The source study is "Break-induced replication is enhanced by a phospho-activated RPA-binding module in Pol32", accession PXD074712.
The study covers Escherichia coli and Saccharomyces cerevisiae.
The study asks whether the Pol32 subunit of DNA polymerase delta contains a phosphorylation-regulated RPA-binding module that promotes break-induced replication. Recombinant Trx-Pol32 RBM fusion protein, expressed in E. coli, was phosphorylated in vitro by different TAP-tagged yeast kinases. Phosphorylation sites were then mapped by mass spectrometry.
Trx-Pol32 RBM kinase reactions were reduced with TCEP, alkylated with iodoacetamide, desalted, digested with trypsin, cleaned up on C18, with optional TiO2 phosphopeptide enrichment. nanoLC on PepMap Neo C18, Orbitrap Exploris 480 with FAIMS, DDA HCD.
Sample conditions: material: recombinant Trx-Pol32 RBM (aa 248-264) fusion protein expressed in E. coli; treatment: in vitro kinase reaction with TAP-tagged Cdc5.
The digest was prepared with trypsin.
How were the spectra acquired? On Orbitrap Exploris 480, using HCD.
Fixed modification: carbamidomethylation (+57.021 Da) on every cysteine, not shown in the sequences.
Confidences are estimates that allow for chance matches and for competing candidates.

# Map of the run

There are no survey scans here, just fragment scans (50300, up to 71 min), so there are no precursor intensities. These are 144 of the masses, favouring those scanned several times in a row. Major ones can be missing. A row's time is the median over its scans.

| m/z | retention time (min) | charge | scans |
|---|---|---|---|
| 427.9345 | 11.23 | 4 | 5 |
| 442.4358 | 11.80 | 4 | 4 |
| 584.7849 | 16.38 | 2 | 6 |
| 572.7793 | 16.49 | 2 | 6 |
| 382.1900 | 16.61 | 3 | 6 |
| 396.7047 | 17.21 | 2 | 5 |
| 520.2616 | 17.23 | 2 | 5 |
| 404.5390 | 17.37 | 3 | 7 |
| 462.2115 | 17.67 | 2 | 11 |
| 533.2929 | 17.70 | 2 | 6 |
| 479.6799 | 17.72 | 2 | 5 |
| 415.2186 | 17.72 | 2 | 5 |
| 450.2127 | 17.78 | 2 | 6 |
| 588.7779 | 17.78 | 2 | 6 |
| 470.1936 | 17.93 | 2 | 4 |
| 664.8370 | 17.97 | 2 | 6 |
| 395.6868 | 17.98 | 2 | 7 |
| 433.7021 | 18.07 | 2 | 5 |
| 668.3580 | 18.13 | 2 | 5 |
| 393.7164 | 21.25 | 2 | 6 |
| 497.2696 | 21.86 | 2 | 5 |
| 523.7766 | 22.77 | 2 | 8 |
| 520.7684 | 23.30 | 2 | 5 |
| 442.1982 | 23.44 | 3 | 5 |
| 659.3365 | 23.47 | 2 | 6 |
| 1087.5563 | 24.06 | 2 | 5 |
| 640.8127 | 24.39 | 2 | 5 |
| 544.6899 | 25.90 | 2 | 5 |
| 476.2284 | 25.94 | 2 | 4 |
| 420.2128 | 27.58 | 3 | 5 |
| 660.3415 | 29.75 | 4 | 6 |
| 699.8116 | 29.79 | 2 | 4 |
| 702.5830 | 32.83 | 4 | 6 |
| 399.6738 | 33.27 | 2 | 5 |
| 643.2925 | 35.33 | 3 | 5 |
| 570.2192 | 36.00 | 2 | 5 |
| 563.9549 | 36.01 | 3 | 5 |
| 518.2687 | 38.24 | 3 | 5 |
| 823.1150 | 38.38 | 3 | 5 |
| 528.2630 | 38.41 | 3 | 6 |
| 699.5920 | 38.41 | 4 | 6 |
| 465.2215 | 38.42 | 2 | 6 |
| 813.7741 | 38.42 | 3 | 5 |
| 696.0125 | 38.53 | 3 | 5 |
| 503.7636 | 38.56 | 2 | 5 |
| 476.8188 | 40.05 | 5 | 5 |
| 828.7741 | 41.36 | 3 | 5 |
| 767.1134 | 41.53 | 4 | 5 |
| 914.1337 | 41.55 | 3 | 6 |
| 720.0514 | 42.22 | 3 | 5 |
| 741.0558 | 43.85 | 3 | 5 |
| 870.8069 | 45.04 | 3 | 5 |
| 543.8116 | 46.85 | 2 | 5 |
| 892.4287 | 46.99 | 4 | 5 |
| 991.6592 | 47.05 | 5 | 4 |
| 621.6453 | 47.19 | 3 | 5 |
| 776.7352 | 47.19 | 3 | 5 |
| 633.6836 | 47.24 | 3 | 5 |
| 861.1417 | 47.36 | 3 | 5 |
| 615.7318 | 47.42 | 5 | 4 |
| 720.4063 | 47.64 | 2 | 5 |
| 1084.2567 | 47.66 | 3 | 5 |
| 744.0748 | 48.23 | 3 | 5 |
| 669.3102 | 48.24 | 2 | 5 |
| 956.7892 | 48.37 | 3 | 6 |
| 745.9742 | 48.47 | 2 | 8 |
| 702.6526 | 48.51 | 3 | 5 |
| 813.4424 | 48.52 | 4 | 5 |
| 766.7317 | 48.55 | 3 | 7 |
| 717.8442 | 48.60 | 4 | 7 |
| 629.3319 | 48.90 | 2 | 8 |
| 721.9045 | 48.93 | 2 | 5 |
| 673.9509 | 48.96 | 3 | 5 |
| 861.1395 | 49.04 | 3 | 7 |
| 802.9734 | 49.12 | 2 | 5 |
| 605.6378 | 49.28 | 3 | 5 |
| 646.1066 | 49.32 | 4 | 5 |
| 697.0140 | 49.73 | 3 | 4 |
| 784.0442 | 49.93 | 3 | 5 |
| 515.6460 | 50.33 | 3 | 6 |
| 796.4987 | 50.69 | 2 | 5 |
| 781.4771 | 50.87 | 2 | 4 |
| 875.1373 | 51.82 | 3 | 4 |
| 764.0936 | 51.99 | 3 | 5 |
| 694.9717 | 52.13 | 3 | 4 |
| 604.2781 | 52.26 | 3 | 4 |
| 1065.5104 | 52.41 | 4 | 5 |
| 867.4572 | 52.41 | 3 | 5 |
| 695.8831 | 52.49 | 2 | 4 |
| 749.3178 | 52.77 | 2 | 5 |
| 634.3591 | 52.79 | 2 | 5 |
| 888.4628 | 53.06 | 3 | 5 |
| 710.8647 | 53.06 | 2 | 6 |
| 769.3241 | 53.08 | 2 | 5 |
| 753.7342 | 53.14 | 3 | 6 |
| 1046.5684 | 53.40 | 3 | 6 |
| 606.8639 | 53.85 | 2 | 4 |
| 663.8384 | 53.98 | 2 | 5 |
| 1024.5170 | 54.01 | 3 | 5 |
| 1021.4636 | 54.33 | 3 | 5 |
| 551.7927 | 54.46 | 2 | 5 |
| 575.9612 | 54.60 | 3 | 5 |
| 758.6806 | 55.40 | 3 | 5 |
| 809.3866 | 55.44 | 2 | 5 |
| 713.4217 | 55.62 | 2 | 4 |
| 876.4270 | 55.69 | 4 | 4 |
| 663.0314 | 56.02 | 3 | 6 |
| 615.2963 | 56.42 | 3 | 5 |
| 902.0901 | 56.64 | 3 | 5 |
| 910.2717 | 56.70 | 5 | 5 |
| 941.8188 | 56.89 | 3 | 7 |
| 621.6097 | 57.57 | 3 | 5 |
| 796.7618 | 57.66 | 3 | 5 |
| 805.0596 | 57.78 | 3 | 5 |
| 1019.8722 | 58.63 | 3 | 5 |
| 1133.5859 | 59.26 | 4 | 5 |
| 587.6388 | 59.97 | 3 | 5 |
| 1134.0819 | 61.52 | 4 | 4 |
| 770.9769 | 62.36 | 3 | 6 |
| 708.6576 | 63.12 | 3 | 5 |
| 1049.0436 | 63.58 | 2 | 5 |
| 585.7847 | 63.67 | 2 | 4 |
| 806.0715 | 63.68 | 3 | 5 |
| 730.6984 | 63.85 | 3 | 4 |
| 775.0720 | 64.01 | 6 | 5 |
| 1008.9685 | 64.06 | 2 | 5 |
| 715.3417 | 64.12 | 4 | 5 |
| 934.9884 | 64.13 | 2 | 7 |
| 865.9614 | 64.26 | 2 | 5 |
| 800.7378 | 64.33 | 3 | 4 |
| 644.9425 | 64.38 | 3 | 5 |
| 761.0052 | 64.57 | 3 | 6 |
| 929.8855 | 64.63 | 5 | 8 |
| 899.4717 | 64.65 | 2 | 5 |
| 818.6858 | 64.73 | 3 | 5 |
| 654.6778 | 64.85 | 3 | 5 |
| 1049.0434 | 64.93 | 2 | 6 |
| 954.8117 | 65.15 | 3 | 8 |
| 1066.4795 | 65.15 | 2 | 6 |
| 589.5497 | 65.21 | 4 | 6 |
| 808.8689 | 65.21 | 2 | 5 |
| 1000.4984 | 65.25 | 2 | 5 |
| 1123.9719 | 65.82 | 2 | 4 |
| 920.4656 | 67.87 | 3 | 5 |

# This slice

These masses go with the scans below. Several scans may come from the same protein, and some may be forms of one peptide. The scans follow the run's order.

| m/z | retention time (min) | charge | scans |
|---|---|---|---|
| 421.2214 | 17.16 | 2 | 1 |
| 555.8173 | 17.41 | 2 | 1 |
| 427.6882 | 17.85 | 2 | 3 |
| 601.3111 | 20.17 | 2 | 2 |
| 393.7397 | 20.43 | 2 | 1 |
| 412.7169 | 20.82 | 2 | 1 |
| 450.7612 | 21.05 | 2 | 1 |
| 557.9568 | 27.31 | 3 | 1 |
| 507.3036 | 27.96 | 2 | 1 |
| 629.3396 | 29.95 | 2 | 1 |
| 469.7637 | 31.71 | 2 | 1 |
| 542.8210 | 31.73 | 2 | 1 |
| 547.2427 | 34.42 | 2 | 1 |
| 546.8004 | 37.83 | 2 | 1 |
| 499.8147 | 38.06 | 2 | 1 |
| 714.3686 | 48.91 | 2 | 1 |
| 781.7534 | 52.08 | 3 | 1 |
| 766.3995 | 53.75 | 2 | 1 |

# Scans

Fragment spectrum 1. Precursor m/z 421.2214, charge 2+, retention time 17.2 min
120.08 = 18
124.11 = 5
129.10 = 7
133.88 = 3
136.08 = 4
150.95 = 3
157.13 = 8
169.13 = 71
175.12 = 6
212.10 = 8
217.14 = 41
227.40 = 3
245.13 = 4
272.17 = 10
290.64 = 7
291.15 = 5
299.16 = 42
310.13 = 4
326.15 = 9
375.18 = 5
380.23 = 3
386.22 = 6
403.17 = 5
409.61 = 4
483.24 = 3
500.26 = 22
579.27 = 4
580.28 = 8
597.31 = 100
Ions assigned: y1+ 175.12 | PN internal 212.10 | a2+ 217.14 | b2+ 245.13 | y2+ 272.17 | y5-NH3++ 290.64 | y5++ 299.16 | PNN internal 326.15 | y3+ 386.22 | y4+ 500.26 | y5-NH3+ 580.28 | y5+ 597.31
Interpretation: LMPNNPR, 99%
Protein: Ribonuclease E (rne, P21513)

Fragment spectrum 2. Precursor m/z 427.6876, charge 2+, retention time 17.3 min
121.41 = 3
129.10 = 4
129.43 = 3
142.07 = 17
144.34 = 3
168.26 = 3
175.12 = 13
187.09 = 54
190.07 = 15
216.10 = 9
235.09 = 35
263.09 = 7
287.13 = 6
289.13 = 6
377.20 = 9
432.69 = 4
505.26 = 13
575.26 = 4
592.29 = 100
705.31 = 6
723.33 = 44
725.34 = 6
Ions assigned: y1+ 175.12 | SQ internal 216.10 | a2+ 235.09 | b2+ 263.09 | SQA internal 287.13 | y2-NH3+ 289.13 | y3+ 377.20 | y4+ 505.26 | y5-NH3+ 575.26 | y5+ 592.29 | y6-H2O+ 705.31 | y6+ 723.33
Interpretation: MMSQAMR, 99%
Protein: Protein RecA (recA, P0A7G8)

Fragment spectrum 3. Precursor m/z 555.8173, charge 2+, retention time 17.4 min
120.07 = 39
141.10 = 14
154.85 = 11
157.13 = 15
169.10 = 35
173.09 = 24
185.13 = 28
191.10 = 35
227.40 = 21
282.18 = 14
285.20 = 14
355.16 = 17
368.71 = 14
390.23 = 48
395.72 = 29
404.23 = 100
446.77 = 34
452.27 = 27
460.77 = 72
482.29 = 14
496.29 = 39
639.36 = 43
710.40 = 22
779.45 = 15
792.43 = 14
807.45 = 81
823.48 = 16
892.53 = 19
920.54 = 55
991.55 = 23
Ions assigned: y1+ 120.07 | PA-CO internal 141.10 | AL-CO internal 157.13 | PA internal 169.10 | y2-H2O+ 173.09 | AL internal 185.13 | y2+ 191.10 | PAL internal 282.18 | b2+ 285.20 | PEQ internal 355.16 | b6++ 368.71 | b7-NH3++ 395.72 | b7++ 404.23 | b8++ 460.77 | b9++ 496.29 | b5+ 639.36 | a7+ 779.45 | b7+ 807.45 | a8+ 892.53 | b8+ 920.54 | b9+ 991.55
Interpretation: KRPEQPALAT, 99%
Protein: Ribonuclease E (rne, P21513)

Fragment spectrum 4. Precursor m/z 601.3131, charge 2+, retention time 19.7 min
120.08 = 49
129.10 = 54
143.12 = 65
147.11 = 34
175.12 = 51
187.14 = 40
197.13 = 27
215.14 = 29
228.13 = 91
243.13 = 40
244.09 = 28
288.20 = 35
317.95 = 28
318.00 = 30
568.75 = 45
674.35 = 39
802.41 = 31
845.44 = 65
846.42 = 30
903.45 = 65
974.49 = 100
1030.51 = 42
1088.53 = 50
Ions assigned: y1+ 175.12 | EL-CO internal 215.14 | b2+ 228.13 | EL internal 243.13 | y2+ 288.20 | y5+ 674.35 | y6+ 802.41 | y7+ 903.45 | y8+ 974.49 | y9+ 1088.53
Interpretation: INATQQEELR, 99%
Protein: Ribonuclease E (rne, P21513)

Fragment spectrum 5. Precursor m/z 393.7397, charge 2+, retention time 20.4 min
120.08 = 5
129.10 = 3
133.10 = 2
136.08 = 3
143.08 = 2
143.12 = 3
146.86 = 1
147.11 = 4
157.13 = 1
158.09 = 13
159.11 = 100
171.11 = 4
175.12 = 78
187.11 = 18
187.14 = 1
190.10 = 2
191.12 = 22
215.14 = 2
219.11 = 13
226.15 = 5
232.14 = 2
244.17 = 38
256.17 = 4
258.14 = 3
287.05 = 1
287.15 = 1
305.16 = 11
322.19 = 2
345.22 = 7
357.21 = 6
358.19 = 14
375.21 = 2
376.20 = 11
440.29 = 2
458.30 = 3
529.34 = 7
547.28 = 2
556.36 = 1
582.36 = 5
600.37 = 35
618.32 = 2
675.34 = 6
Ions assigned: y1-H2O+ 129.10 | AA internal 143.08 | VA-CO internal 143.12 | y1+ 147.11 | a2+ 159.11 | VA internal 171.11 | b2+ 187.11 | LT-CO internal 187.14 | LT internal 215.14 | y2-H2O+ 226.15 | y2+ 244.17 | y5-H2O++ 256.17 | b3+ 258.14 | y3+ 345.22 | AALT internal 357.21 | y4-H2O+ 440.29 | y4+ 458.30 | y5+ 529.34 | y6-H2O+ 582.36 | y6+ 600.37
Interpretation: SVAALTPK, 99%
Protein: Protein RecA (recA, P0A7G8)

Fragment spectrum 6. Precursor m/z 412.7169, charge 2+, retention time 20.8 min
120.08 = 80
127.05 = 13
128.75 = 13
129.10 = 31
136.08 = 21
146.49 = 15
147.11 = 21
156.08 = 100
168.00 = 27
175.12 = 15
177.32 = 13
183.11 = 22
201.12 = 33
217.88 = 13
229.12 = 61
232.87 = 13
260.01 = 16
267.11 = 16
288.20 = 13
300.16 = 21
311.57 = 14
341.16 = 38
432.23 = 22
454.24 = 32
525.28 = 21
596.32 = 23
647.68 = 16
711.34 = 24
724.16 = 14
Ions assigned: y1+ 156.08 | a2+ 201.12 | b2+ 229.12 | y2-NH3+ 267.11 | b3+ 300.16 | y3+ 341.16 | y4+ 454.24 | y5+ 525.28 | y6+ 596.32 | y7+ 711.34
Interpretation: LDAALGQH, 99%
Protein: Ribonuclease HI (rnhA, P0A7Y6)

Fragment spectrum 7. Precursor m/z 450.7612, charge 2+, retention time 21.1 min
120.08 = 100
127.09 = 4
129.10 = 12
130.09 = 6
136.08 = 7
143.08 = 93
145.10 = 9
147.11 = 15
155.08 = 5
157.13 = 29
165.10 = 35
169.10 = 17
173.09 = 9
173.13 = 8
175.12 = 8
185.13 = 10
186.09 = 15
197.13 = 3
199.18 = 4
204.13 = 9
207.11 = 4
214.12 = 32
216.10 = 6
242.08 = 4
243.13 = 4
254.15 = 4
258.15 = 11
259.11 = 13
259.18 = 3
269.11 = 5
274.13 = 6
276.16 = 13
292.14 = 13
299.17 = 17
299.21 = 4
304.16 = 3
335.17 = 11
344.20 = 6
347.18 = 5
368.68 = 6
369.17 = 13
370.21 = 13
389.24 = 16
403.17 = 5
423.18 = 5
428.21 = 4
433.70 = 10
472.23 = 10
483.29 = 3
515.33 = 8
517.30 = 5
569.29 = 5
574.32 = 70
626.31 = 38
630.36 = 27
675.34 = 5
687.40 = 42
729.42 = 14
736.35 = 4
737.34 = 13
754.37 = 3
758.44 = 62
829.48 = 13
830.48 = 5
Ions assigned: y1-H2O+ 129.10 | y1-NH3+ 130.09 | b2+ 143.08 | y1+ 147.11 | b3+ 214.12 | y2-H2O+ 258.15 | LGQ internal 299.17 | y6++ 344.20 | ALGQ internal 370.21 | y3+ 389.24 | GQIE internal 428.21 | y4+ 517.30 | y5+ 574.32 | y6+ 687.40 | y7+ 758.44 | y8+ 829.48
Interpretation: AAALGQIEK, 99%
Protein: Protein RecA (recA, P0A7G8)

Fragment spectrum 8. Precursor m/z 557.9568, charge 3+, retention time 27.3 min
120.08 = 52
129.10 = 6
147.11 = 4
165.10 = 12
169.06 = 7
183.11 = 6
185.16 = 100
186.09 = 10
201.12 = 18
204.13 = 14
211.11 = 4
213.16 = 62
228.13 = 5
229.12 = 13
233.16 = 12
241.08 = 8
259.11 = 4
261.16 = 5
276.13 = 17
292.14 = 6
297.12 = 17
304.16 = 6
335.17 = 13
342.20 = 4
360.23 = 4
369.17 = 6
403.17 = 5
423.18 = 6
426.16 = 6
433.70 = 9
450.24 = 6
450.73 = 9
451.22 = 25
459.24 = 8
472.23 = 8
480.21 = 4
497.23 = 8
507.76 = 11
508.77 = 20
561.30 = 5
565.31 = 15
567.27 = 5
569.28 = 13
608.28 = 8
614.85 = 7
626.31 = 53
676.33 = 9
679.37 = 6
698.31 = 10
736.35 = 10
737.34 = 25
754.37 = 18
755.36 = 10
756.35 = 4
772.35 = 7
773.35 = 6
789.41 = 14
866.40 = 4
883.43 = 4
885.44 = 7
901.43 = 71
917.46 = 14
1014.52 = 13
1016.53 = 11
Ions assigned: b2-H2O+ 169.06 | b3-H2O+ 297.12 | y2+ 304.16 | b4-H2O+ 426.16 | y7-H2O++ 450.24 | y7-NH3++ 450.73 | y7++ 459.24 | y8++ 508.77 | y4+ 561.30 | y9++ 565.31 | y10++ 614.85 | y5+ 676.33 | y11++ 679.37 | y6+ 789.41 | y7+ 917.46 | y8+ 1016.53
Interpretation: EGQEVIVQIDKEER, 99%
Protein: Ribonuclease E (rne, P21513)

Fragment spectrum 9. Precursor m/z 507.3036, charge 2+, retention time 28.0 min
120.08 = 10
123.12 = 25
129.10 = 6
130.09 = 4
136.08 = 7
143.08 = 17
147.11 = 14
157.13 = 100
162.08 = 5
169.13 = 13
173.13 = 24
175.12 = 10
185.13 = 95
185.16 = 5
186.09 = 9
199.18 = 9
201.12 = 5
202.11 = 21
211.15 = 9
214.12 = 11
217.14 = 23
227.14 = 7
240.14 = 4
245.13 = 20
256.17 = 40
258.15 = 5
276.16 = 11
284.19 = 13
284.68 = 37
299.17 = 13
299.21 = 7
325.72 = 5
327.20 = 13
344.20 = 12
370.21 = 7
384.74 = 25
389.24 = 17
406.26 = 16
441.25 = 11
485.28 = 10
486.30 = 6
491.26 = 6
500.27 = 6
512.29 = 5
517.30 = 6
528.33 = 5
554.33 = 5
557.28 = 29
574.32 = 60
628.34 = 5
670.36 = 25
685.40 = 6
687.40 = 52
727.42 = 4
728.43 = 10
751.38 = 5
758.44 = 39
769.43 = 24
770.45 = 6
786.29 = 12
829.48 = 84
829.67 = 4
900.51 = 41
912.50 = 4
Relative to scan 7, this peptide measures about 113.08 Da heavier. Recurring here: scan 7's y1+, y3+, y4+, y5+, y6+, y6++, y7+ and y8+. Moved by the same mass: that scan's b2+ to 256.17 (b3+ here), b3+ to 327.20 (b4+ here).
Ions assigned: y1-H2O+ 129.10 | y1-NH3+ 130.09 | AA internal 143.08 | y1+ 147.11 | a2+ 157.13 | b2+ 185.13 | GQ internal 186.09 | AAA internal 214.12 | b3+ 256.17 | y2-H2O+ 258.15 | y2+ 276.16 | LGQ internal 299.17 | a4+ 299.21 | b4+ 327.20 | y6++ 344.20 | ALGQ internal 370.21 | y3+ 389.24 | y4+ 517.30 | y5+ 574.32 | y6+ 687.40 | y7+ 758.44 | y8+ 829.48 | y9+ 900.51
Interpretation: LAAALGQIEK, 99%
Protein: Protein RecA (recA, P0A7G8)

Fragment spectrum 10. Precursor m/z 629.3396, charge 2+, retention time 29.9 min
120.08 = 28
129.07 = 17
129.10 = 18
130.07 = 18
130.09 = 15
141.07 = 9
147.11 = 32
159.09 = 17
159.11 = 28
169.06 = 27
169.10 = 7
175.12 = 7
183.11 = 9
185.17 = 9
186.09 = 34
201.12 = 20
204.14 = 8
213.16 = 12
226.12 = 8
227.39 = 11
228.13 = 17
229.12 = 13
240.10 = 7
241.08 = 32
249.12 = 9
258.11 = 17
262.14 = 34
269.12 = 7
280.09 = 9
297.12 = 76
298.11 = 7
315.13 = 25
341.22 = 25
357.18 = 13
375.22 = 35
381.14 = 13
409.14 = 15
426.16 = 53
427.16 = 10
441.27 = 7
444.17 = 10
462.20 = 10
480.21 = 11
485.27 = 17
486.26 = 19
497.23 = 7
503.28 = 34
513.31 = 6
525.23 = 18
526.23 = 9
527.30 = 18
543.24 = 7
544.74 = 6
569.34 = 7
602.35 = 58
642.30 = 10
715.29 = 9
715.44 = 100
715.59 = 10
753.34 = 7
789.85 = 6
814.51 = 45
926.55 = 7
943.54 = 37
Relative to scan 8, this peptide measures about 414.18 Da lighter. Shifted by that mass: scan 8's y4+ to 147.11 (y1+ here), y5+ to 262.14 (y2+ here), y6+ to 375.22 (y3+ here), y7+ to 503.28 (y4+ here), y8+ to 602.35 (y5+ here).
Ions assigned: y1-H2O+ 129.10 | y1-NH3+ 130.09 | y1+ 147.11 | b2-H2O+ 169.06 | VI-CO internal 185.17 | GQ internal 186.09 | EV-CO internal 201.12 | VI internal 213.16 | VQ internal 228.13 | EV internal 229.12 | QE-H2O internal 240.10 | QE internal 258.11 | y2+ 262.14 | b3-H2O+ 297.12 | b3+ 315.13 | IVQ internal 341.22 | QEV internal 357.18 | y3+ 375.22 | b4-H2O+ 426.16 | EVIV internal 441.27 | b4+ 444.17 | y4-H2O+ 485.27 | y4-NH3+ 486.26 | y4+ 503.28 | b5-H2O+ 525.23 | y9-H2O++ 527.30 | b5+ 543.24 | y5+ 602.35 | y6+ 715.44 | y7+ 814.51 | y8+ 943.54
Interpretation: EGQEVIVQIDK, 99%
Protein: Ribonuclease E (rne, P21513)

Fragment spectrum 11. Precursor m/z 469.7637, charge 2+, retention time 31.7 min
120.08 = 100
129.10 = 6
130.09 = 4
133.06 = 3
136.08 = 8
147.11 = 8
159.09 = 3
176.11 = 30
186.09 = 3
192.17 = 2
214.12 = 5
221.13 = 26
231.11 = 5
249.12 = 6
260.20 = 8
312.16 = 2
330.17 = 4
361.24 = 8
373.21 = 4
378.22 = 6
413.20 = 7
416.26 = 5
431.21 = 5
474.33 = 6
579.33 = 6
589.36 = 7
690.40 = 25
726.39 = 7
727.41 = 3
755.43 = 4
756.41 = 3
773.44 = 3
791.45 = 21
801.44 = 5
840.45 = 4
Ions assigned: immonium F 120.08 | y1-H2O+ 129.10 | y1-NH3+ 130.09 | y1+ 147.11 | a2+ 221.13 | b2-H2O+ 231.11 | b2+ 249.12 | y2+ 260.20 | TDL-H2O internal 312.16 | TDL internal 330.17 | y3+ 361.24 | TTDL internal 431.21 | y4+ 474.33 | y5+ 589.36 | y6+ 690.40 | y7-H2O+ 773.44 | y7+ 791.45
Interpretation: FTTDLTLK, 99%
Protein: Protein AsmA (asmA, P28249)

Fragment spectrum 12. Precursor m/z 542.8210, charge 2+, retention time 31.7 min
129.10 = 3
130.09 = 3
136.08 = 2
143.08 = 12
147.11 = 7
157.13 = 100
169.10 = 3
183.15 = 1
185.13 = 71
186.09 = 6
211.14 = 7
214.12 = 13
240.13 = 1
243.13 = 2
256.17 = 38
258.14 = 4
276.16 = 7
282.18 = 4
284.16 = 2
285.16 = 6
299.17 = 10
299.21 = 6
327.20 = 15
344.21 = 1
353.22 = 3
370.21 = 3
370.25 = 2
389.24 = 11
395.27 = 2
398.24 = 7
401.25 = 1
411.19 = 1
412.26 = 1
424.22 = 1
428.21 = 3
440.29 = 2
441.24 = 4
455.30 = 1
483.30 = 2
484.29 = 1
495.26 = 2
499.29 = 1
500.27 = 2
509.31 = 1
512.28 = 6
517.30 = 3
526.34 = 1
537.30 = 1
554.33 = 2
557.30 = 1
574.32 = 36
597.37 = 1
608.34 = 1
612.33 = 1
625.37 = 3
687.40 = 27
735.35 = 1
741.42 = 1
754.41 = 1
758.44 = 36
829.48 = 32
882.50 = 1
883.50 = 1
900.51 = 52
Compared with scan 9, the neutral mass is about 71.03 Da heavier. Recurring here: scan 9's y3+, y4+, y5+, y6+, y6++, y7+, y8+ and y9+. Shifted by that mass: scan 9's b2+ to 256.17 (b3+ here), b3+ to 327.20 (b4+ here), b4+ to 398.24 (b5+ here).
Ions assigned: y1-H2O+ 129.10 | y1-NH3+ 130.09 | AA internal 143.08 | y1+ 147.11 | a2+ 157.13 | b2+ 185.13 | GQ internal 186.09 | AAA internal 214.12 | IE internal 243.13 | b3+ 256.17 | y2-H2O+ 258.14 | y2+ 276.16 | LGQ internal 299.17 | a4+ 299.21 | b4+ 327.20 | y6++ 344.21 | ALGQ internal 370.21 | y3+ 389.24 | b5+ 398.24 | LGQI internal 412.26 | GQIE internal 428.21 | y4-H2O+ 499.29 | y4-NH3+ 500.27 | y4+ 517.30 | y5-NH3+ 557.30 | y5+ 574.32 | y6+ 687.40 | y7+ 758.44 | y8+ 829.48 | y9-H2O+ 882.50 | y9+ 900.51
Interpretation: ALAAALGQIEK, 99%
Protein: Protein RecA (recA, P0A7G8)

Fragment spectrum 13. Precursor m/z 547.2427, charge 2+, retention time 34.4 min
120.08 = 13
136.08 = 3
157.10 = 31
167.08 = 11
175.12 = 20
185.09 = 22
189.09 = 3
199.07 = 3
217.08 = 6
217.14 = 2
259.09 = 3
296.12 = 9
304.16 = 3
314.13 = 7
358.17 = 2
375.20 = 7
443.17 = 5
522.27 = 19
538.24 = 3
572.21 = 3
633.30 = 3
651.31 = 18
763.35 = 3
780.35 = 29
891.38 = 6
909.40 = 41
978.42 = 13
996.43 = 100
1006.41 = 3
Ions assigned: immonium F 120.08 | a2+ 157.10 | b2-H2O+ 167.08 | y1+ 175.12 | b2+ 185.09 | SE-CO internal 189.09 | SE-H2O internal 199.07 | SE internal 217.08 | EE internal 259.09 | b3-H2O+ 296.12 | y2+ 304.16 | b3+ 314.13 | y3-NH3+ 358.17 | y3+ 375.20 | b4+ 443.17 | y4+ 522.27 | precursor-H2O++ 538.24 | b5+ 572.21 | y5-H2O+ 633.30 | y5+ 651.31 | y6+ 780.35 | y7-H2O+ 891.38 | y7+ 909.40 | y8-H2O+ 978.42 | y8+ 996.43
Interpretation: PSEEEFAER, 99%
Protein: Ribonuclease E (rne, P21513)

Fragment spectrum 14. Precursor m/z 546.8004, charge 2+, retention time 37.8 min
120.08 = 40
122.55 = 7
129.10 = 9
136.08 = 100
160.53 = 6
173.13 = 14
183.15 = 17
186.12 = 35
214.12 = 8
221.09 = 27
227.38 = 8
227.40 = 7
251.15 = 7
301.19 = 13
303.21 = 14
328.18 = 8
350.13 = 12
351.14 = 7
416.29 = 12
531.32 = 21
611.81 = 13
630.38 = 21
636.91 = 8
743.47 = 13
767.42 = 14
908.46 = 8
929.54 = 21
Ions assigned: y1-H2O+ 129.10 | immonium Y 136.08 | b2+ 221.09 | b3+ 350.13 | y4+ 416.29 | y5+ 531.32 | y6+ 630.38 | y7+ 743.47 | y9+ 929.54
Interpretation: YGELVDLGVK, 99%
Protein: Protein RecA (recA, P0A7G8)

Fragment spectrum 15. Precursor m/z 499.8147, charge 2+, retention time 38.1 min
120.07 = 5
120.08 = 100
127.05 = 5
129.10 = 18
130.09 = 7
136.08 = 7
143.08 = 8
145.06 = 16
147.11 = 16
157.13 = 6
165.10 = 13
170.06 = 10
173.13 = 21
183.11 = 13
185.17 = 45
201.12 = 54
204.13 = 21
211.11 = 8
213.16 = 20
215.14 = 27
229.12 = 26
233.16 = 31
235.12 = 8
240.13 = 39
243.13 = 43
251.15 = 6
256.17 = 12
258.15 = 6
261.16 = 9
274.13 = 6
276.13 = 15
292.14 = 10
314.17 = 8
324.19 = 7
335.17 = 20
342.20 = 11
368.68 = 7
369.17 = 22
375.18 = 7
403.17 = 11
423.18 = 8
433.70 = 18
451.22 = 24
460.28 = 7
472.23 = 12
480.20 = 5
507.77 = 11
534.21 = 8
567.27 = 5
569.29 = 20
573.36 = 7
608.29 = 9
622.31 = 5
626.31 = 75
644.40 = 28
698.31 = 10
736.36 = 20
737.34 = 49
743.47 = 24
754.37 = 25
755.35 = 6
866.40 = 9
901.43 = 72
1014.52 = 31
Ions assigned: y1-H2O+ 129.10 | y1-NH3+ 130.09 | b2+ 143.08 | y1+ 147.11 | b3+ 256.17 | y4+ 460.28 | y5+ 573.36 | y6+ 644.40 | y7+ 743.47
Interpretation: AAIVALEALK, 90%
Protein: Ribonuclease HI (rnhA, P0A7Y6)

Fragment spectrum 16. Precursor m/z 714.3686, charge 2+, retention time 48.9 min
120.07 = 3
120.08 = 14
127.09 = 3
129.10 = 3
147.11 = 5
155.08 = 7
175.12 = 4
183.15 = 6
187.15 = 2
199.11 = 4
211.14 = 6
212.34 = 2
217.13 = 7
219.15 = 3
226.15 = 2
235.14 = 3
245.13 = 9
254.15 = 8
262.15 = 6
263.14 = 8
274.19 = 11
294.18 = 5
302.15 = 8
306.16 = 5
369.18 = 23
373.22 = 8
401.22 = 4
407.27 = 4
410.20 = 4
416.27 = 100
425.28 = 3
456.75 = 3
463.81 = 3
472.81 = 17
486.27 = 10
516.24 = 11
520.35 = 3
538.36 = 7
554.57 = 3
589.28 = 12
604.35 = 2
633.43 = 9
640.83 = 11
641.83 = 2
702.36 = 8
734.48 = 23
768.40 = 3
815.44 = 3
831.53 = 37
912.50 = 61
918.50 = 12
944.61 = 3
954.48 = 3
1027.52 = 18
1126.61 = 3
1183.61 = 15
Ions assigned: immonium F 120.08 | y1+ 175.12 | a2+ 217.13 | b2+ 245.13 | PGV internal 254.15 | b3+ 302.15 | y2+ 306.16 | PGVD internal 369.18 | a4+ 373.22 | b4+ 401.22 | y8++ 456.75 | b5+ 516.24 | y5+ 589.28 | y12++ 640.83 | y6+ 702.36 | y7+ 815.44 | y8+ 912.50 | y9+ 1027.52 | y11+ 1183.61
Interpretation: FPGVDPLLGPEMR, 99%
Protein: Carbamoyl phosphate synthase large chain (carB, P63737)

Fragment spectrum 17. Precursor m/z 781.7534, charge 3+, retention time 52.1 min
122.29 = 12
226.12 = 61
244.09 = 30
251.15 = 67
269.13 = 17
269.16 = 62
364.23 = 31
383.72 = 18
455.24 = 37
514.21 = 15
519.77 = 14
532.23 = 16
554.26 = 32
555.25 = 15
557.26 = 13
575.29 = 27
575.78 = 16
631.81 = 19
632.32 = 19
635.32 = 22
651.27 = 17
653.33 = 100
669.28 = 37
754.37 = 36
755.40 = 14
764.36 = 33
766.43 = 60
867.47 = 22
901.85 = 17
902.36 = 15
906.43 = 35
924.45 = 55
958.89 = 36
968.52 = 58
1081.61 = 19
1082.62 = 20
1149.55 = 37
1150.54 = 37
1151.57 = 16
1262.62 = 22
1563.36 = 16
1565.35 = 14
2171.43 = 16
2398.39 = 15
Ions assigned: PQ internal 226.12 | y2-H2O+ 251.15 | y2+ 269.16 | y6++ 383.72 | y3+ 455.24 | b5+ 554.26 | b11++ 575.29 | b12++ 631.81 | b6-H2O+ 635.32 | b6+ 653.33 | y6+ 766.43 | y7+ 867.47 | b9-H2O+ 906.43 | b9+ 924.45 | y8+ 968.52 | y9+ 1081.61 | y9+ M+1 1082.62 | b11+ 1149.55 | b12+ 1262.62
Interpretation: SSELHVPSSPQLITTPTLWHL, 99%
Protein: Isochorismate synthase EntC (entC, P0AEJ3)

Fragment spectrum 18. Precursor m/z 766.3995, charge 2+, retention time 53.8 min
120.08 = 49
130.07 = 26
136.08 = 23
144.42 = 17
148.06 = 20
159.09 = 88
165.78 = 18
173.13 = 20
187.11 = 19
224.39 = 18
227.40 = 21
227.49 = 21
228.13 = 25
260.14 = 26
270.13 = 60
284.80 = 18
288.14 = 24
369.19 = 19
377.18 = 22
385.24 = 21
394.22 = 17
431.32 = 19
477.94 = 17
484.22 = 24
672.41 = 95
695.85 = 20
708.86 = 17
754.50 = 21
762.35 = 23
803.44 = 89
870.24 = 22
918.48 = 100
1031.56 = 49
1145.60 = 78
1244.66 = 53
Ions assigned: immonium W 159.09 | NL internal 228.13 | a2+ 260.14 | b2-H2O+ 270.13 | b2+ 288.14 | b3-H2O+ 369.19 | b4-NH3+ 484.22 | y6+ 672.41 | y7+ 803.44 | y8+ 918.48 | y9+ 1031.56 | y10+ 1145.60 | y11+ 1244.66
Interpretation: WTVNLDMPSLSLR, 99%
Protein: Outer membrane protein assembly factor BamB (bamB, P77774)

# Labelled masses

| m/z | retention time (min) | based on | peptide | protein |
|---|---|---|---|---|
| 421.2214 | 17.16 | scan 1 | LMPNNPR | rne |
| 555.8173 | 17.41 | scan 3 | KRPEQPALAT | rne |
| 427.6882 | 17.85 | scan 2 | MMSQAMR | recA |
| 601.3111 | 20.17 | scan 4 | INATQQEELR | rne |
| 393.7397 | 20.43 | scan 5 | SVAALTPK | recA |
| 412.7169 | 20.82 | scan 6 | LDAALGQH | rnhA |
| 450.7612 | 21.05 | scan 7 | AAALGQIEK | recA |
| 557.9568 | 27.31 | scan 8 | EGQEVIVQIDKEER | rne |
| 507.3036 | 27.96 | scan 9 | LAAALGQIEK | recA |
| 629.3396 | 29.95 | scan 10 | EGQEVIVQIDK | rne |
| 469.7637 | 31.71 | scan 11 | FTTDLTLK | asmA |
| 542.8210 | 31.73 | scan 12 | ALAAALGQIEK | recA |
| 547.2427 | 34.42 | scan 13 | PSEEEFAER | rne |
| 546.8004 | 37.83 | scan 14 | YGELVDLGVK | recA |
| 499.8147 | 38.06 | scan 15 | AAIVALEALK | rnhA |
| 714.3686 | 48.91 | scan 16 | FPGVDPLLGPEMR | carB |
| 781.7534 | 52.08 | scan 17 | SSELHVPSSPQLITTPTLWHL | entC |
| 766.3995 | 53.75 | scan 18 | WTVNLDMPSLSLR | bamB |

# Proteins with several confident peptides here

- Scans 1, 3, 4, 8, 10 and 13: 6 peptides of Ribonuclease E (rne, P21513). These scans cover residues 6-15, 96-109, 129-135 and 513-531 of its 1061 residues.
- Scans 2, 5, 7, 9, 12 and 14: 6 peptides of Protein RecA (recA, P0A7G8). These scans cover residues 10-20, 146-153, 171-177 and 272-281 of its 353 residues.
- Scans 6 and 15: 2 peptides of Ribonuclease HI (rnhA, P0A7Y6). These scans cover residues 51-60 and 107-114 of its 155 residues.